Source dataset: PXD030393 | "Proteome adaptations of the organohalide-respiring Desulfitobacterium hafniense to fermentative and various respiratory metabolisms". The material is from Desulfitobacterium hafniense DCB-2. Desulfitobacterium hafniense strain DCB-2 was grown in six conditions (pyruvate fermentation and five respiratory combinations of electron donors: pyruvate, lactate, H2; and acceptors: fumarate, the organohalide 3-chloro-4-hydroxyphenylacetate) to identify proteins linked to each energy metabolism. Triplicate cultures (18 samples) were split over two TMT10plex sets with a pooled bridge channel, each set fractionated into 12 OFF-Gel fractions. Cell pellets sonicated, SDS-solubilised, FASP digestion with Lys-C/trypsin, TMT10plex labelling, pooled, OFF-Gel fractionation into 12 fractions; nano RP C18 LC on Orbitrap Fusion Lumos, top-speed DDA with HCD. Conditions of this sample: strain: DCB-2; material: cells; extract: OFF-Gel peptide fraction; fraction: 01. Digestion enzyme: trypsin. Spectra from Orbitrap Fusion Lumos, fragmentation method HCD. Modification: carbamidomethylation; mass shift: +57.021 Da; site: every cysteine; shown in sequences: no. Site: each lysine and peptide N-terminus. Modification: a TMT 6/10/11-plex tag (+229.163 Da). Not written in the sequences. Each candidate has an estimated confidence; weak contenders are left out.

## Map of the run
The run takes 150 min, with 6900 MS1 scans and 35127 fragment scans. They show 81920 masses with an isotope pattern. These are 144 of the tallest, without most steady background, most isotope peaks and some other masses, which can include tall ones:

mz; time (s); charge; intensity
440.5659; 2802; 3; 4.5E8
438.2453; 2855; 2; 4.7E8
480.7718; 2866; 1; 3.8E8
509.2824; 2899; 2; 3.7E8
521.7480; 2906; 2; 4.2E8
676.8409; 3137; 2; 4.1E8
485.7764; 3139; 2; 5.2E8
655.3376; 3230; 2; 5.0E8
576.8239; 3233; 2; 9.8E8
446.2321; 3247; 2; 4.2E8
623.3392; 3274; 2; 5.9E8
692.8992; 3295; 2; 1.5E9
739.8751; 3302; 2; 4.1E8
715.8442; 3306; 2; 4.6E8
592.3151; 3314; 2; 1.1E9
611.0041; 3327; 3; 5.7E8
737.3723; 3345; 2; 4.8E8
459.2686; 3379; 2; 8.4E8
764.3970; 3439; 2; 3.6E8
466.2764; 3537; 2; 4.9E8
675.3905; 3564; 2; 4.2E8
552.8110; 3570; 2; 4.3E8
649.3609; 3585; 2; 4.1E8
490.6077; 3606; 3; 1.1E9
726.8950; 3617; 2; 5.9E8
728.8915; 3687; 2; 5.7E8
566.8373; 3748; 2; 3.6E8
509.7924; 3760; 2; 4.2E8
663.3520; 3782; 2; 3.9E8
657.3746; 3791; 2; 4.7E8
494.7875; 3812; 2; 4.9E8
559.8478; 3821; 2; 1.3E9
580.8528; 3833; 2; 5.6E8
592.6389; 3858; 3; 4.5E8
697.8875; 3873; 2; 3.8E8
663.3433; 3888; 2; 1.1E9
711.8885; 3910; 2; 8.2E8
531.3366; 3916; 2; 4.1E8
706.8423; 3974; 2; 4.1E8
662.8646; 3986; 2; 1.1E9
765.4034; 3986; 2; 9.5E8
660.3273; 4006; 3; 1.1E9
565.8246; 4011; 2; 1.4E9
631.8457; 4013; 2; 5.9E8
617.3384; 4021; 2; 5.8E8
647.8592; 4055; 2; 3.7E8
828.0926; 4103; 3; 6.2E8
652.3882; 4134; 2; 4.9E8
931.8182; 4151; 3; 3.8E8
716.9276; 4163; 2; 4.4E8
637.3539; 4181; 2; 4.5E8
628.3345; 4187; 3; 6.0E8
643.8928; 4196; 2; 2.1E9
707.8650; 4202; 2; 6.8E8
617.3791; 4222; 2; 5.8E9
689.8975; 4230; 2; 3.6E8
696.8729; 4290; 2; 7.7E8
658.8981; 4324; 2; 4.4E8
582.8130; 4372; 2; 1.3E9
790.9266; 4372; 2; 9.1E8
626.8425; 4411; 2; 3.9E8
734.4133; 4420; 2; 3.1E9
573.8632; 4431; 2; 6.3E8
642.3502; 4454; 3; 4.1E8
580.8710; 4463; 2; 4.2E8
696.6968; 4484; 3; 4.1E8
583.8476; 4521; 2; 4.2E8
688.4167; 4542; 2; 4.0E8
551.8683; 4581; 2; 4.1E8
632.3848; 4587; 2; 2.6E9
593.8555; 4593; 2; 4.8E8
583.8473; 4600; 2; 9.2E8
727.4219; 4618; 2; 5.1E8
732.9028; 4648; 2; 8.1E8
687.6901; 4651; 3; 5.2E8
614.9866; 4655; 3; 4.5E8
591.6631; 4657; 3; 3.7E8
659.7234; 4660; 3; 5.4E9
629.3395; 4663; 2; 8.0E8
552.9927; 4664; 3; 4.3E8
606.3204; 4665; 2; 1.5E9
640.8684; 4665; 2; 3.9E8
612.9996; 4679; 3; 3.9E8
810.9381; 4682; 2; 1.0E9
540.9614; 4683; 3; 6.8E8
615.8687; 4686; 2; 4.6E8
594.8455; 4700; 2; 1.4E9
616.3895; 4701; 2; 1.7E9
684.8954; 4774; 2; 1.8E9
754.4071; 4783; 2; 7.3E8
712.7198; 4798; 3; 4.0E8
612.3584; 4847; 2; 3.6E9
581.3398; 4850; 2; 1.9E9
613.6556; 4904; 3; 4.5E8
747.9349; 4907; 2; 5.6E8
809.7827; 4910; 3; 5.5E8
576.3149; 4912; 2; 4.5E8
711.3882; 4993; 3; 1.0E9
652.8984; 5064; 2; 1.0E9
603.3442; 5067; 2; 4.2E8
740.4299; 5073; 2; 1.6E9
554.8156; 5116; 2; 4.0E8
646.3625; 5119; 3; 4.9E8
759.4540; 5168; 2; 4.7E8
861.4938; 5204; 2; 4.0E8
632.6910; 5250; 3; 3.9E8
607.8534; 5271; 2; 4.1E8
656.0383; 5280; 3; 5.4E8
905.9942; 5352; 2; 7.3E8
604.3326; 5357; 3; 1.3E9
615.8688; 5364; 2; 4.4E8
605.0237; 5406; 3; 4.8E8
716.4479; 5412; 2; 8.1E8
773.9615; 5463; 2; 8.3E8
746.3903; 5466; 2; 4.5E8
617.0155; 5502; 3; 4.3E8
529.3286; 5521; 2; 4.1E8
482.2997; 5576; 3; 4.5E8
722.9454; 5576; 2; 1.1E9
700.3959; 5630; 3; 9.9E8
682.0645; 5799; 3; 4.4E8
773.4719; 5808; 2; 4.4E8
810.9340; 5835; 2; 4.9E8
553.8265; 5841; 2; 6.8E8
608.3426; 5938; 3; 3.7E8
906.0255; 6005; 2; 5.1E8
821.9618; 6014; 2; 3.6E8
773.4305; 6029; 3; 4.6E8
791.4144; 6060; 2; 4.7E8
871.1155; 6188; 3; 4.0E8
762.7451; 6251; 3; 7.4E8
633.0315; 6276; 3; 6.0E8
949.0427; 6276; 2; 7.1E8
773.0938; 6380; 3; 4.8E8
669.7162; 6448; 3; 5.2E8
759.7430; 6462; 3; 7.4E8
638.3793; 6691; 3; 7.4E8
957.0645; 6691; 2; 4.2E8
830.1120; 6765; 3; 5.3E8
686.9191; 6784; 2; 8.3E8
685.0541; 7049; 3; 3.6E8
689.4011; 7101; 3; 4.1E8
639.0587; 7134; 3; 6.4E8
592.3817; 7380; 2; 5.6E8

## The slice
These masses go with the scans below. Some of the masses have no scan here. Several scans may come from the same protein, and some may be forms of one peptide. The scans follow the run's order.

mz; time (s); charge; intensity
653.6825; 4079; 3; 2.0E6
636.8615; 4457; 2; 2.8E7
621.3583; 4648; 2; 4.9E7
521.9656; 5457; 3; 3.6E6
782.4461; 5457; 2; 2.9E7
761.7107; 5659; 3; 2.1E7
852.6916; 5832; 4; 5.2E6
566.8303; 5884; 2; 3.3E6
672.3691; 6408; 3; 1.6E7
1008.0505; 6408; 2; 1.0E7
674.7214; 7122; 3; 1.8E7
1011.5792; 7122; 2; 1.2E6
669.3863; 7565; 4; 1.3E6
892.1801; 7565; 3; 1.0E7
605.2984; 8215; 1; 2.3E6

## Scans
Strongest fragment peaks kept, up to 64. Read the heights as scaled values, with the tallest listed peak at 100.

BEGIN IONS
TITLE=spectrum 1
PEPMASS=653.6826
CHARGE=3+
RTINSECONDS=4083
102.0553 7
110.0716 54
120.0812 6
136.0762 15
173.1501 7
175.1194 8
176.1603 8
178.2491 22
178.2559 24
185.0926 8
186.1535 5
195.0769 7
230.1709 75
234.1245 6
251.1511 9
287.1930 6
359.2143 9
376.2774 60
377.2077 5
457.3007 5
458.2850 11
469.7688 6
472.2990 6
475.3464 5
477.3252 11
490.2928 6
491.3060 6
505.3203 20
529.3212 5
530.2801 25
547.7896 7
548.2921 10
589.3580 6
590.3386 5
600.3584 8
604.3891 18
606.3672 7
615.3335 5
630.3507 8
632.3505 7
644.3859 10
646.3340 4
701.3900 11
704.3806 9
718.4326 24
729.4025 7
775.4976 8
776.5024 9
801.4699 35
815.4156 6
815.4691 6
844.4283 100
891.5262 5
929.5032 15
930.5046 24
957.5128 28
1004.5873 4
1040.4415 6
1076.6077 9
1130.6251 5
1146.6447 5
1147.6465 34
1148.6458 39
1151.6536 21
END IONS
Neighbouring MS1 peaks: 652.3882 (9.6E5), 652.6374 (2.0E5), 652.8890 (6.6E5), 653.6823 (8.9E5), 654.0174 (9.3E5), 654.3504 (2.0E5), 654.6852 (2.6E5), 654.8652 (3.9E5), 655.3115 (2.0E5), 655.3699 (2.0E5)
Labelled peaks: 844.4283 -> b6, 230.1709 -> cleaved tag, 376.2774 -> y1, 110.0716 -> H immonium, 801.4699 -> y5-CH4SO, 957.5128 -> b7, 718.4326 -> y4, 505.3203 -> y2, 604.3891 -> y3, 359.2143 -> b1, 600.3584 -> b4, 729.4025 -> b5, 632.3505 -> precursor-CH4SO 3+, 102.0553 -> E immonium, 547.7896 -> b8 2+, 472.2990 -> b2, 529.3212 -> b3
Plausible peptides:
1) EIGAEDIHM(+15.99)NVEK: very strong
From: Argininosuccinate lyase (argH, B8FWX3)

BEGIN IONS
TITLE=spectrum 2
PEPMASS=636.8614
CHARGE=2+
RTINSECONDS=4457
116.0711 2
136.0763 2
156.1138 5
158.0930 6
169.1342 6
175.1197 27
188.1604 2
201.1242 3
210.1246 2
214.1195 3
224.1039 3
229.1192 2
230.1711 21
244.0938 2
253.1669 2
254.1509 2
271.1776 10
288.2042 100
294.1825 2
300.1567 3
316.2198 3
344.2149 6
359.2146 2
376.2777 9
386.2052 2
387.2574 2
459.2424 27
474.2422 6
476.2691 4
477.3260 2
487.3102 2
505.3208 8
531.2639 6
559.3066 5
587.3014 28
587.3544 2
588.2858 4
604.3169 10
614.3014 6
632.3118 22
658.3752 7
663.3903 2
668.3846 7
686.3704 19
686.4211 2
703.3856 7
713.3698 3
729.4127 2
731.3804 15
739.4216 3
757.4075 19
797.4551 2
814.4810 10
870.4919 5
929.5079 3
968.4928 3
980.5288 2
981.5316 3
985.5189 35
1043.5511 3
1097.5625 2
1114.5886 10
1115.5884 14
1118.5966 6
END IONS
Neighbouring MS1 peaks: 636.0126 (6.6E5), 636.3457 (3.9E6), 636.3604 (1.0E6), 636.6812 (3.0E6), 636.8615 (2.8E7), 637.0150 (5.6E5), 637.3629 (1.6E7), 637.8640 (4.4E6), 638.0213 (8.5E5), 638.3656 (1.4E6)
Labelled peaks: 288.2042 -> y2, 985.5189 -> b7, 587.3014 -> b3, 459.2424 -> b2, 175.1197 -> y1, 230.1711 -> cleaved tag, 686.3704 -> b4, 757.4075 -> b5, 271.1776 -> y2-NH3, 814.4810 -> y7, 658.3752 -> a4, 344.2149 -> b1, 158.0930 -> y1-NH3, 870.4919 -> b6, 559.3066 -> a3, 201.1242 -> internal-LD-CO, 929.5079 -> y8, 968.4928 -> b7-NH3, 316.2198 -> a1, 300.1567 -> internal-ALD, 386.2052 -> y3-NH3, 587.3544 -> y5, 797.4551 -> y7-NH3, 729.4127 -> a5, 229.1192 -> internal-LD, 244.0938 -> internal-DQ, 686.4211 -> y6, 294.1825 -> y5 2+
Plausible peptides:
1) NDQVALDLR: very strong
From: Argininosuccinate lyase (argH, B8FWX3)

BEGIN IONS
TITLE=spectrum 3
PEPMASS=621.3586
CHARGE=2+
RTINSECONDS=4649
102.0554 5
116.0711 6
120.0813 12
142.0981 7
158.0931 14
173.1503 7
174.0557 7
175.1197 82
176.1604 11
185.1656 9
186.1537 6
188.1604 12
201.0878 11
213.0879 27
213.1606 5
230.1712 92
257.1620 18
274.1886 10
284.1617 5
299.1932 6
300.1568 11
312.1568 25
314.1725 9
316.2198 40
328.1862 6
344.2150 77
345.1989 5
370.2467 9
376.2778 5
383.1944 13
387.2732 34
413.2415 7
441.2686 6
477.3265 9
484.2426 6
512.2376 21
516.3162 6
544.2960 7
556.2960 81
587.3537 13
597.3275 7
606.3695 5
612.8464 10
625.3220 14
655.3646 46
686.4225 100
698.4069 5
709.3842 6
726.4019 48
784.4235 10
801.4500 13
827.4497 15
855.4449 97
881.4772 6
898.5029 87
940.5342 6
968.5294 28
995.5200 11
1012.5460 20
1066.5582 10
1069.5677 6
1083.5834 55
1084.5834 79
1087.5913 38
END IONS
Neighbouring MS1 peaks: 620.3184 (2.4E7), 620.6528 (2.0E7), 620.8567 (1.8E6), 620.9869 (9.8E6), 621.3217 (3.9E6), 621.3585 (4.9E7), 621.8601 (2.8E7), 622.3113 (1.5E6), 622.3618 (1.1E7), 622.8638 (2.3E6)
Labelled peaks: 686.4225 -> y6, 855.4449 -> b6, 230.1712 -> cleaved tag, 898.5029 -> y8, 175.1197 -> y1, 556.2960 -> b3, 344.2150 -> b1, 726.4019 -> b5, 655.3646 -> b4, 316.2198 -> a1, 387.2732 -> y3, 968.5294 -> b7, 213.0879 -> internal-PD, 312.1568 -> internal-PDV, 512.2376 -> internal-PDVAE, 257.1620 -> y2-NH3, 827.4497 -> a6, 158.0931 -> y1-NH3, 625.3220 -> internal-PDVAEL, 801.4500 -> y7, 383.1944 -> internal-PDVA, 587.3537 -> y5, 300.1568 -> internal-VAE, 201.0878 -> internal-AE, 784.4235 -> y7-NH3, 612.8464 -> precursor-NH3 2+, 274.1886 -> y2, 185.1656 -> internal-LV-CO, 370.2467 -> y3-NH3, 314.1725 -> internal-AEL, 413.2415 -> internal-VAEL, 516.3162 -> y4, 940.5342 -> a7, 881.4772 -> y8-NH3, 441.2686 -> b2, 102.0554 -> E immonium, 213.1606 -> internal-LV, 698.4069 -> a5
Plausible peptides:
1) NPDVAELVR: very strong
From: Argininosuccinate lyase (argH, B8FWX3)

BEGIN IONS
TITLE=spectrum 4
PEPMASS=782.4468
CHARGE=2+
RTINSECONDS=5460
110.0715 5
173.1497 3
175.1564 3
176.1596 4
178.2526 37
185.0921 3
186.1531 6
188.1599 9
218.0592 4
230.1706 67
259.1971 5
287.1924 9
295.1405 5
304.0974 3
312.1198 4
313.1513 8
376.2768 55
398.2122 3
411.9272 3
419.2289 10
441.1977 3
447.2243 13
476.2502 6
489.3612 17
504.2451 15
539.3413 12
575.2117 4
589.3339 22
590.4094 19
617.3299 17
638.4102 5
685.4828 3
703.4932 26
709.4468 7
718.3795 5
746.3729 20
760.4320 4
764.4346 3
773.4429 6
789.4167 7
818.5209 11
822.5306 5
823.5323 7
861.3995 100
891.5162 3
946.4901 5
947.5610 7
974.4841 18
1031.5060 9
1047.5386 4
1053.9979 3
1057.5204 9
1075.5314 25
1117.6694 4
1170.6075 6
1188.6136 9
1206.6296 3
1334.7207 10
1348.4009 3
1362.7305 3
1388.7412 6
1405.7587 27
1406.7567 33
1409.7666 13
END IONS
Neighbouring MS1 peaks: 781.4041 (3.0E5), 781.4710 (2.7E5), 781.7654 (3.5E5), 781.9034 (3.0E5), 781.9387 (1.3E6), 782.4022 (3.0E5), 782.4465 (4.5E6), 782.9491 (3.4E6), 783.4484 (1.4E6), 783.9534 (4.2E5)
Labelled peaks: 861.3995 -> b6, 230.1706 -> cleaved tag, 376.2768 -> y1, 703.4932 -> y4, 1075.5314 -> b8, 589.3339 -> a4, 746.3729 -> b5, 590.4094 -> y3, 974.4841 -> b7, 489.3612 -> y2, 617.3299 -> b4, 504.2451 -> b3, 447.2243 -> b2, 818.5209 -> y5, 419.2289 -> a2, 287.1924 -> b1, 1057.5204 -> b8-H2O, 1188.6136 -> b9, 947.5610 -> y6, 476.2502 -> a3, 1170.6075 -> b9-H2O, 773.4429 -> precursor-H2O 2+, 946.4901 -> a7, 259.1971 -> a1, 718.3795 -> a5, 1047.5386 -> a8, 1117.6694 -> y8, 218.0592 -> internal-CG, 685.4828 -> y4-H2O
Plausible peptides:
1) GCGLEDLTLK: very strong
From: Argininosuccinate lyase (argH, B8FWX3)

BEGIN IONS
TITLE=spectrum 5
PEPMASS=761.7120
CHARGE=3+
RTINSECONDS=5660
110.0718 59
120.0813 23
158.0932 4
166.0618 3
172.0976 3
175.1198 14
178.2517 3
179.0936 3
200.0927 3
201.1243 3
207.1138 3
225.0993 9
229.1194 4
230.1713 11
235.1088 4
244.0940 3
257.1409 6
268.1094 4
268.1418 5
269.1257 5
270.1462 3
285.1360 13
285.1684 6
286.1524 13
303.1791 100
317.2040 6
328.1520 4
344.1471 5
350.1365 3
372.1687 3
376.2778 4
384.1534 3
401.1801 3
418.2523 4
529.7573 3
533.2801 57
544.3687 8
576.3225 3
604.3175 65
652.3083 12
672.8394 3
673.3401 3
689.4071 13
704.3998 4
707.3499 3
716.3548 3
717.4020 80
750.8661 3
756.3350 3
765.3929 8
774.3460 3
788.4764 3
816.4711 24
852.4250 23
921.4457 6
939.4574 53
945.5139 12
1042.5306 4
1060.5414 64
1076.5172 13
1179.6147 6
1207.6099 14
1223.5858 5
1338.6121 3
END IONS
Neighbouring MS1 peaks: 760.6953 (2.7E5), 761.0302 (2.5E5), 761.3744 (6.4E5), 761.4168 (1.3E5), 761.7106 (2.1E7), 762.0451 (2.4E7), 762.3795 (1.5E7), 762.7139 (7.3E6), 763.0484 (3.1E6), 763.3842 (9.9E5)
Labelled peaks: 303.1791 -> y2, 717.4020 -> b5, 604.3175 -> b4, 1060.5414 -> b8, 110.0718 -> H immonium, 533.2801 -> b3, 939.4574 -> y8, 816.4711 -> b6, 120.0813 -> F immonium, 852.4250 -> y7, 1207.6099 -> b9, 175.1198 -> y1, 286.1524 -> y2-NH3, 689.4071 -> a5, 285.1360 -> internal-FH, 1076.5172 -> y9, 652.3083 -> y5, 945.5139 -> b7, 230.1713 -> cleaved tag, 225.0993 -> internal-HS, 765.3929 -> y6, 317.2040 -> b1, 1179.6147 -> a9, 921.4457 -> y8-H2O, 257.1409 -> internal-FH-CO, 285.1684 -> y2-H2O, 344.1471 -> internal-VED, 1223.5858 -> y10, 418.2523 -> b2, 235.1088 -> internal-SF, 158.0932 -> y1-NH3, 229.1194 -> internal-VE, 1042.5306 -> b8-H2O, 750.8661 -> b12-H2O 2+, 576.3225 -> a4, 788.4764 -> a6, 401.1801 -> y3-NH3, 201.1243 -> internal-SI, 350.1365 -> internal-SFD, 207.1138 -> internal-SF-CO, 673.3401 -> b10 2+ isotope, 529.7573 -> y9-H2O 2+, 716.3548 -> b11 2+, 707.3499 -> b11-H2O 2+, 672.8394 -> b10 2+, 1338.6121 -> y11, 244.0940 -> internal-DQ, 372.1687 -> internal-FHS
Plausible peptides:
1) STDALVEDFHSSISFDQR: very strong
From: Argininosuccinate lyase (argH, B8FWX3)

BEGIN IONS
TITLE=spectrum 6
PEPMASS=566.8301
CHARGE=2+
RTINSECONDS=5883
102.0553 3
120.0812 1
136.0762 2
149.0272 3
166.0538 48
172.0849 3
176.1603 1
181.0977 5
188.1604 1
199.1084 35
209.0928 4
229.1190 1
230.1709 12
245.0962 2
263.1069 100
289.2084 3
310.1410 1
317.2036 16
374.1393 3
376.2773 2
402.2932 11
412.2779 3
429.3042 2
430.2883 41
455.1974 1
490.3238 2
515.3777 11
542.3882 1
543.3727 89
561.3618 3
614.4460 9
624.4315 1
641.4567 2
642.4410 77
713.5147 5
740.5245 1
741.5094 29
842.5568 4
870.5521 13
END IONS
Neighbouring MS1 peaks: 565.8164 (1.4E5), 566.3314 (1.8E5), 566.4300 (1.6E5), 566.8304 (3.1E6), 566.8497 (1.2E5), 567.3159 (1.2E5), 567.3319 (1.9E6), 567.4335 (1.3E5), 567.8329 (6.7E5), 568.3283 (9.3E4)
Labelled peaks: 263.1069 -> y2, 543.3727 -> b3, 642.4410 -> b4, 166.0538 -> y1, 430.2883 -> b2, 199.1084 -> y2-CH4SO, 741.5094 -> b5, 317.2036 -> b1, 870.5521 -> b6, 230.1709 -> cleaved tag, 515.3777 -> a3, 402.2932 -> a2, 614.4460 -> a4, 713.5147 -> a5, 842.5568 -> a6, 289.2084 -> a1, 374.1393 -> y3-H2O, 412.2779 -> b2-H2O, 102.0553 -> E immonium, 245.0962 -> y2-H2O, 624.4315 -> b4-H2O, 229.1190 -> internal-VE
Plausible peptides:
1) SLLVVEPM(+15.99): very strong
From: Argininosuccinate lyase (argH, B8FWX3)

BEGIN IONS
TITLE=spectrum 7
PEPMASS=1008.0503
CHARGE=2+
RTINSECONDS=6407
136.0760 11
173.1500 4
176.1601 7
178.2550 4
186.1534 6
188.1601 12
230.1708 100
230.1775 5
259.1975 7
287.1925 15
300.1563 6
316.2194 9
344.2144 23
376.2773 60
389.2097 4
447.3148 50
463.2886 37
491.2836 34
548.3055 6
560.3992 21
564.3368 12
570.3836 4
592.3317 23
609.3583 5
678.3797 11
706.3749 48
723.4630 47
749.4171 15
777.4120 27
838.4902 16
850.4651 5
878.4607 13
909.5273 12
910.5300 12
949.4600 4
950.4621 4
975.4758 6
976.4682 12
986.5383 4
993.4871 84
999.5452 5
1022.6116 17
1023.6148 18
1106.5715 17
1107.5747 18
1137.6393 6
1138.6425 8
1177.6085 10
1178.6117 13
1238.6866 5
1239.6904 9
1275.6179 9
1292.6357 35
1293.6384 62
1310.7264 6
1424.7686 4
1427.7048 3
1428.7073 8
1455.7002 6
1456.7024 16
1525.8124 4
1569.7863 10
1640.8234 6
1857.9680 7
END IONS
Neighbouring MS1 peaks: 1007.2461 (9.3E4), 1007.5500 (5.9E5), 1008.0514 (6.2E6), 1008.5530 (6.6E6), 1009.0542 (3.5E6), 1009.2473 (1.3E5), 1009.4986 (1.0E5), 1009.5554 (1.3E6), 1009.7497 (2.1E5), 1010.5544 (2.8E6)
Labelled peaks: 230.1708 -> cleaved tag, 993.4871 -> b8, 376.2773 -> y1, 447.3148 -> y2, 706.3749 -> b5, 723.4630 -> y4, 463.2886 -> a3, 1292.6357 -> b11, 491.2836 -> b3, 777.4120 -> b6, 344.2144 -> b2, 592.3317 -> b4, 560.3992 -> y3, 1023.6148 -> y7 isotope, 1107.5747 -> b9 isotope, 1022.6116 -> y7, 1106.5715 -> b9, 838.4902 -> y5, 287.1925 -> b1, 749.4171 -> a6, 878.4607 -> b7, 1178.6117 -> b10 isotope, 910.5300 -> y6 isotope, 909.5273 -> y6, 976.4682 -> b8-NH3, 564.3368 -> a4, 678.3797 -> a5, 136.0760 -> Y immonium, 1177.6085 -> b10, 1275.6179 -> b11-NH3, 316.2194 -> a2, 1138.6425 -> y8 isotope, 259.1975 -> a1, 1455.7002 -> b12, 300.1563 -> internal-DLA, 1137.6393 -> y8, 975.4758 -> b8-H2O, 850.4651 -> a7, 999.5452 -> precursor-NH3 2+, 1238.6866 -> y9, 1427.7048 -> a12
Plausible peptides:
1) GGFTNATDLADYLAK: very strong
From: Argininosuccinate lyase (argH, B8FWX3)

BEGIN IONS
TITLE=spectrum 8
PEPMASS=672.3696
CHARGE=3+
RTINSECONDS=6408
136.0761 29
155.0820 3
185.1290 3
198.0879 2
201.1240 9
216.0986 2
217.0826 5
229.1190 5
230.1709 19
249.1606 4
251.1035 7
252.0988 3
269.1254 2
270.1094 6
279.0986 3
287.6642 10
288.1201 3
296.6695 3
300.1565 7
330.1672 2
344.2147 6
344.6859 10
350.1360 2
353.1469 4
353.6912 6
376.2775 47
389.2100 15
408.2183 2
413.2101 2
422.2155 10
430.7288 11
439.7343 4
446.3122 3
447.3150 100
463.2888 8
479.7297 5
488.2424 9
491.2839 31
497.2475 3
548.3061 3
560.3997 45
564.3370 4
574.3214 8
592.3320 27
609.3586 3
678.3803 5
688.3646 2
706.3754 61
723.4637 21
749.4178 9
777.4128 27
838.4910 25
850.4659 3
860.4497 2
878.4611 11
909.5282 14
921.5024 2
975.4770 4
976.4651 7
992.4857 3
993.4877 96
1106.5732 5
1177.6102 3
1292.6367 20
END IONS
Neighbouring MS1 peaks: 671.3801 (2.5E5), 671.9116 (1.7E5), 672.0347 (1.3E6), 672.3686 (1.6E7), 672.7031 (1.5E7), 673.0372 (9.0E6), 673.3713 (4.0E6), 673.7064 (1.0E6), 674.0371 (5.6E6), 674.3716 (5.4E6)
Same neutral mass as scan 7, in a different charge state and at about the same time. The peaks in common include scan 7's b10, b11, y1, y2, y3, y4, y5 and y6.
Labelled peaks: 447.3150 -> y2, 993.4877 -> b8, 706.3754 -> b5, 376.2775 -> y1, 560.3997 -> y3, 491.2839 -> b3, 136.0761 -> Y immonium, 592.3320 -> b4, 777.4128 -> b6, 838.4910 -> y5, 723.4637 -> y4, 1292.6367 -> b11, 230.1709 -> cleaved tag, 909.5282 -> y6, 878.4611 -> b7, 201.1240 -> internal-DL-CO, 749.4178 -> a6, 463.2888 -> a3, 574.3214 -> b4-H2O, 251.1035 -> internal-DY-CO, 976.4651 -> b8-NH3, 300.1565 -> internal-DLA, 344.2147 -> b2, 270.1094 -> internal-ATD-H2O, 1106.5732 -> b9, 678.3803 -> a5, 217.0826 -> internal-TD, 229.1190 -> internal-DL, 564.3370 -> a4, 975.4770 -> b8-H2O, 288.1201 -> internal-ATD, 850.4659 -> a7, 1177.6102 -> b10, 185.1290 -> internal-LA, 279.0986 -> internal-DY, 860.4497 -> b7-H2O, 330.1672 -> internal-TDL, 216.0986 -> internal-TN, 688.3646 -> b5-H2O, 198.0879 -> internal-TN-H2O, 350.1360 -> internal-ADY
Plausible peptides:
1) GGFTNATDLADYLAK: very strong
From: Argininosuccinate lyase (argH, B8FWX3)

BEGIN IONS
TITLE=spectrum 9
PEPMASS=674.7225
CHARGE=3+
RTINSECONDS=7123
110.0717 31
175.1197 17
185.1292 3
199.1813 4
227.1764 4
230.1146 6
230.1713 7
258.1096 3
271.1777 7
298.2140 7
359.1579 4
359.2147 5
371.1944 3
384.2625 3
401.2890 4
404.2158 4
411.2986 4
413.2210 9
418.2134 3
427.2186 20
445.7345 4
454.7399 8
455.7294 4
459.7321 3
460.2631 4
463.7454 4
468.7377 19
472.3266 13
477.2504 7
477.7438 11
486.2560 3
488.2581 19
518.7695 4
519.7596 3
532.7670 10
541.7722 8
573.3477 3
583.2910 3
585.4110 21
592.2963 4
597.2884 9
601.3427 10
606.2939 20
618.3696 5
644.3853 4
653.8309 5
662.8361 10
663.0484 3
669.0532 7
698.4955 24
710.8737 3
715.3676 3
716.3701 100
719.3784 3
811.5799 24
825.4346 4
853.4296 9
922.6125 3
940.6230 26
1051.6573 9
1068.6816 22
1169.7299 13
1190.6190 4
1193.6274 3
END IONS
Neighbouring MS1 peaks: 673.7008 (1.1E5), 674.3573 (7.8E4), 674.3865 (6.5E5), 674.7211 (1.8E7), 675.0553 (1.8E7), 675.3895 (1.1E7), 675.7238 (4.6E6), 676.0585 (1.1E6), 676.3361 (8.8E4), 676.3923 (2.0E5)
Labelled peaks: 716.3701 -> b4, 110.0717 -> H immonium, 940.6230 -> y8, 698.4955 -> y6, 811.5799 -> y7, 1068.6816 -> y9, 585.4110 -> y5, 427.2186 -> b5 2+, 606.2939 -> b8 2+, 488.2581 -> b2, 468.7377 -> b6-H2O 2+, 175.1197 -> y1, 472.3266 -> y4, 1169.7299 -> y10, 477.7438 -> b6 2+, 532.7670 -> b7-H2O 2+, 662.8361 -> b9 2+, 601.3427 -> b3, 597.2884 -> b8-H2O 2+, 853.4296 -> b5, 1051.6573 -> y9-NH3, 541.7722 -> b7 2+, 298.2140 -> internal-LIA, 271.1777 -> y2-NH3, 669.0532 -> precursor-NH3 3+, 230.1713 -> cleaved tag, 230.1146 -> internal-TQ, 359.2147 -> b1, 653.8309 -> b9-H2O 2+, 227.1764 -> internal-LL, 825.4346 -> a5, 359.1579 -> internal-TQE, 411.2986 -> internal-LLIA, 199.1813 -> internal-LL-CO, 460.2631 -> a2, 401.2890 -> y3, 573.3477 -> a3, 371.1944 -> internal-QEL, 258.1096 -> internal-QE, 418.2134 -> b5-H2O 2+, 384.2625 -> y3-NH3, 719.3784 -> b10 2+, 922.6125 -> y8-H2O, 185.1292 -> internal-IA
Plausible peptides:
1) EEIDHTQELLIALLR: very strong
From: Argininosuccinate lyase (argH, B8FWX3)

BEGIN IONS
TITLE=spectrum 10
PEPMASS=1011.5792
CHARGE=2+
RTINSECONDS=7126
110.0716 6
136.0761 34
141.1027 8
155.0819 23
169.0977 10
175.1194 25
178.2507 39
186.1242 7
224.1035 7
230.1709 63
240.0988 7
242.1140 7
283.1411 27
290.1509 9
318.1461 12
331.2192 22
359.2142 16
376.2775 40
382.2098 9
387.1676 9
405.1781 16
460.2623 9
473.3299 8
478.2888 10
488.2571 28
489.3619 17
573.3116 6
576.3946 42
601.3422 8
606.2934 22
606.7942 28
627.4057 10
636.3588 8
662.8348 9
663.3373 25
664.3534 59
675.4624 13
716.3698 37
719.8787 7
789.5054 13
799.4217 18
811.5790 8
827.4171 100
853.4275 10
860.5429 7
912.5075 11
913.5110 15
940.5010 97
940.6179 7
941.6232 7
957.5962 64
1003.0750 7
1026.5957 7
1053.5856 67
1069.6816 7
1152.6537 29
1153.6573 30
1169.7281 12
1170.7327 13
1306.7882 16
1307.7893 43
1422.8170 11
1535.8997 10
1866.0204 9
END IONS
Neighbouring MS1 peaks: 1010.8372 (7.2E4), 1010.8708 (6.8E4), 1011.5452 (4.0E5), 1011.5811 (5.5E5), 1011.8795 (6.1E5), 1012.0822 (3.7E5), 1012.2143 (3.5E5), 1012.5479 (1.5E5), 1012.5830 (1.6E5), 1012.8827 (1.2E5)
Same neutral mass as scan 9, at another charge and at about the same time. The peaks in common include that scan's b4, b5, b8 2+, b9 2+, y1, y7, y8 and y10.
Labelled peaks: 230.1709 -> cleaved tag, 716.3698 -> b4, 606.7942 -> b8 2+ isotope, 488.2571 -> b2, 175.1194 -> y1, 606.2934 -> b8 2+, 331.2192 -> a1, 1306.7882 -> y11, 359.2142 -> b1, 1170.7327 -> y10 isotope, 1169.7281 -> y10, 853.4275 -> b5, 460.2623 -> a2, 662.8348 -> b9 2+, 601.3422 -> b3, 811.5790 -> y7, 941.6232 -> y8 isotope, 940.6179 -> y8, 110.0716 -> H immonium
Plausible peptides:
1) EEIDHTQELLIALLR: very strong
From: Argininosuccinate lyase (argH, B8FWX3)

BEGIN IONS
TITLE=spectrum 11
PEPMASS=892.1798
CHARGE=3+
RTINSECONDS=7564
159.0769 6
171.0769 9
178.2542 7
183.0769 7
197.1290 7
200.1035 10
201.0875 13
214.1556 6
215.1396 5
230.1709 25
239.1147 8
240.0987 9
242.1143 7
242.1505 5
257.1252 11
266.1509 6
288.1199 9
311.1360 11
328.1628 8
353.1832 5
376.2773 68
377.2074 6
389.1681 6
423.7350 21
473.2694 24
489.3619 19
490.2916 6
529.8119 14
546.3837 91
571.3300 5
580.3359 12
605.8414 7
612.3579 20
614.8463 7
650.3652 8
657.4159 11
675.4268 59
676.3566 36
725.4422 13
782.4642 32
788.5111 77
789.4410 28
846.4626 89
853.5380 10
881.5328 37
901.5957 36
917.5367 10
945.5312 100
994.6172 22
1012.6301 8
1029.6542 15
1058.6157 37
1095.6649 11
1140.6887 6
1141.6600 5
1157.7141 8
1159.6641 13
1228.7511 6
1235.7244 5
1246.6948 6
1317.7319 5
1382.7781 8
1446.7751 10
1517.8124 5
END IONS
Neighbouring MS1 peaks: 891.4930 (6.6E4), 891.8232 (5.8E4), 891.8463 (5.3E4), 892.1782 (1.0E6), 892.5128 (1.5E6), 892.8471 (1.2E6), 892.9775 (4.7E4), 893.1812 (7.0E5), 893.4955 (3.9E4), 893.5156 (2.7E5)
Labelled peaks: 945.5312 -> b7, 546.3837 -> y3, 846.4626 -> b6, 788.5111 -> y5, 376.2773 -> y1, 675.4268 -> y4, 881.5328 -> b7-CH4SO, 1058.6157 -> b8, 676.3566 -> b4, 901.5957 -> y6, 782.4642 -> b6-CH4SO, 789.4410 -> b5, 230.1709 -> cleaved tag, 994.6172 -> b8-CH4SO, 612.3579 -> b4-CH4SO, 489.3619 -> y2, 1029.6542 -> y7, 1159.6641 -> b9, 725.4422 -> b5-CH4SO, 201.0875 -> internal-AE, 257.1252 -> internal-QQ, 657.4159 -> y4-H2O, 1095.6649 -> b9-CH4SO, 200.1035 -> internal-AQ, 1446.7751 -> b12, 917.5367 -> a7, 288.1199 -> internal-SAE, 1382.7781 -> b12-CH4SO, 1157.7141 -> y8, 1012.6301 -> y7-NH3, 328.1628 -> internal-AQQ, 197.1290 -> internal-LT-H2O, 183.0769 -> internal-AE-H2O, 1140.6887 -> y8-NH3, 1246.6948 -> b10, 377.2074 -> b1, 490.2916 -> b2, 1228.7511 -> y9, 389.1681 -> internal-TSAE, 214.1556 -> internal-QI-CO, 159.0769 -> internal-SA, 1317.7319 -> b11, 215.1396 -> internal-LT, 1517.8124 -> b13, 1141.6600 -> b9-H2O, 242.1505 -> internal-QI
Plausible peptides:
1) M(+15.99)LGEIGVLTSAEAQQIIEGLK: very strong
From: Argininosuccinate lyase (argH, B8FWX3)

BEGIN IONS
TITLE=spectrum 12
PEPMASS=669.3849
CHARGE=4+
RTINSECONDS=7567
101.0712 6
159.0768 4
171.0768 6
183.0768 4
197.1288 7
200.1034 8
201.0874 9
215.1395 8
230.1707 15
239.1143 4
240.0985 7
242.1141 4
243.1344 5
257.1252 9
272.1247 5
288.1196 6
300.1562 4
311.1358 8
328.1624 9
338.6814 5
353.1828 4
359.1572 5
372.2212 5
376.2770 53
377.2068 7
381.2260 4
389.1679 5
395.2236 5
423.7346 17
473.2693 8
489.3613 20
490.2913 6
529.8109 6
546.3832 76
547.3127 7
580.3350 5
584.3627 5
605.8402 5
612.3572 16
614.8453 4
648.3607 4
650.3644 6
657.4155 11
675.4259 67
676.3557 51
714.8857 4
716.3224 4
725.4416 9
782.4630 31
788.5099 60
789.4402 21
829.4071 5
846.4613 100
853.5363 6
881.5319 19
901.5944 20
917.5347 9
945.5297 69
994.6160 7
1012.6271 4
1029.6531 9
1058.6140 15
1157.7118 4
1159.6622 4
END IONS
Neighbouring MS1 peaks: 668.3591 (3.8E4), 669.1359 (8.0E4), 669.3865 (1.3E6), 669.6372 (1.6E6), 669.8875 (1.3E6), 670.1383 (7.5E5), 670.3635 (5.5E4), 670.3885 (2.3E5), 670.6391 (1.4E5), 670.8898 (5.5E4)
Same neutral mass as scan 11, in a different charge state and at about the same time. Recurring here: that scan's y1, y2, y3, y4, y5, y6, y7 and y8.
Labelled peaks: 846.4613 -> b6, 546.3832 -> y3, 945.5297 -> b7, 675.4259 -> y4, 788.5099 -> y5, 376.2770 -> y1, 676.3557 -> b4, 782.4630 -> b6-CH4SO, 789.4402 -> b5, 489.3613 -> y2, 901.5944 -> y6, 881.5319 -> b7-CH4SO, 612.3572 -> b4-CH4SO, 230.1707 -> cleaved tag, 1058.6140 -> b8, 657.4155 -> y4-H2O, 1029.6531 -> y7, 328.1624 -> internal-AQQ, 725.4416 -> b5-CH4SO, 917.5347 -> a7, 257.1252 -> internal-QQ, 201.0874 -> internal-AE, 215.1395 -> internal-LT, 200.1034 -> internal-AQ, 377.2068 -> b1, 547.3127 -> b3, 994.6160 -> b8-CH4SO, 197.1288 -> internal-LT-H2O, 288.1196 -> internal-SAE, 101.0712 -> Q immonium, 490.2913 -> b2, 243.1344 -> internal-EI, 272.1247 -> internal-AEA, 359.1572 -> internal-SAEA, 389.1679 -> internal-TSAE, 1012.6271 -> y7-NH3, 159.0768 -> internal-SA, 1159.6622 -> b9, 183.0768 -> internal-AE-H2O, 1157.7118 -> y8, 300.1562 -> internal-LGE, 648.3607 -> a4
Plausible peptides:
1) M(+15.99)LGEIGVLTSAEAQQIIEGLK: very strong
From: Argininosuccinate lyase (argH, B8FWX3)

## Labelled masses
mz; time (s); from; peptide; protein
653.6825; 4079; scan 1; EIGAEDIHM(+15.99)NVEK; argH
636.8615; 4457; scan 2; NDQVALDLR; argH
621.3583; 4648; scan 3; NPDVAELVR; argH
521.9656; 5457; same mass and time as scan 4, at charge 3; GCGLEDLTLK; argH
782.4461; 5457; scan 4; GCGLEDLTLK; argH
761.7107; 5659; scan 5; STDALVEDFHSSISFDQR; argH
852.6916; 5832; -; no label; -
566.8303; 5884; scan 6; SLLVVEPM(+15.99); argH
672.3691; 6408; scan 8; GGFTNATDLADYLAK; argH
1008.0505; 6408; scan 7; GGFTNATDLADYLAK; argH
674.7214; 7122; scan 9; EEIDHTQELLIALLR; argH
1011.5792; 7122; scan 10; EEIDHTQELLIALLR; argH
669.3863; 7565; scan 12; M(+15.99)LGEIGVLTSAEAQQIIEGLK; argH
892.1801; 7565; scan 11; M(+15.99)LGEIGVLTSAEAQQIIEGLK; argH
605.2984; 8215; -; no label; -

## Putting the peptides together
- Scans 1, 2, 3, 4, 5, 6, 7, 8, 9, 10, 11 and 12: 9 peptides of Argininosuccinate lyase (argH, B8FWX3). These scans cover residues 11-28, 43-63, 77-89, 109-117, 122-136, 284-292, 337-344, 361-375 and 398-407 of its 461 residues.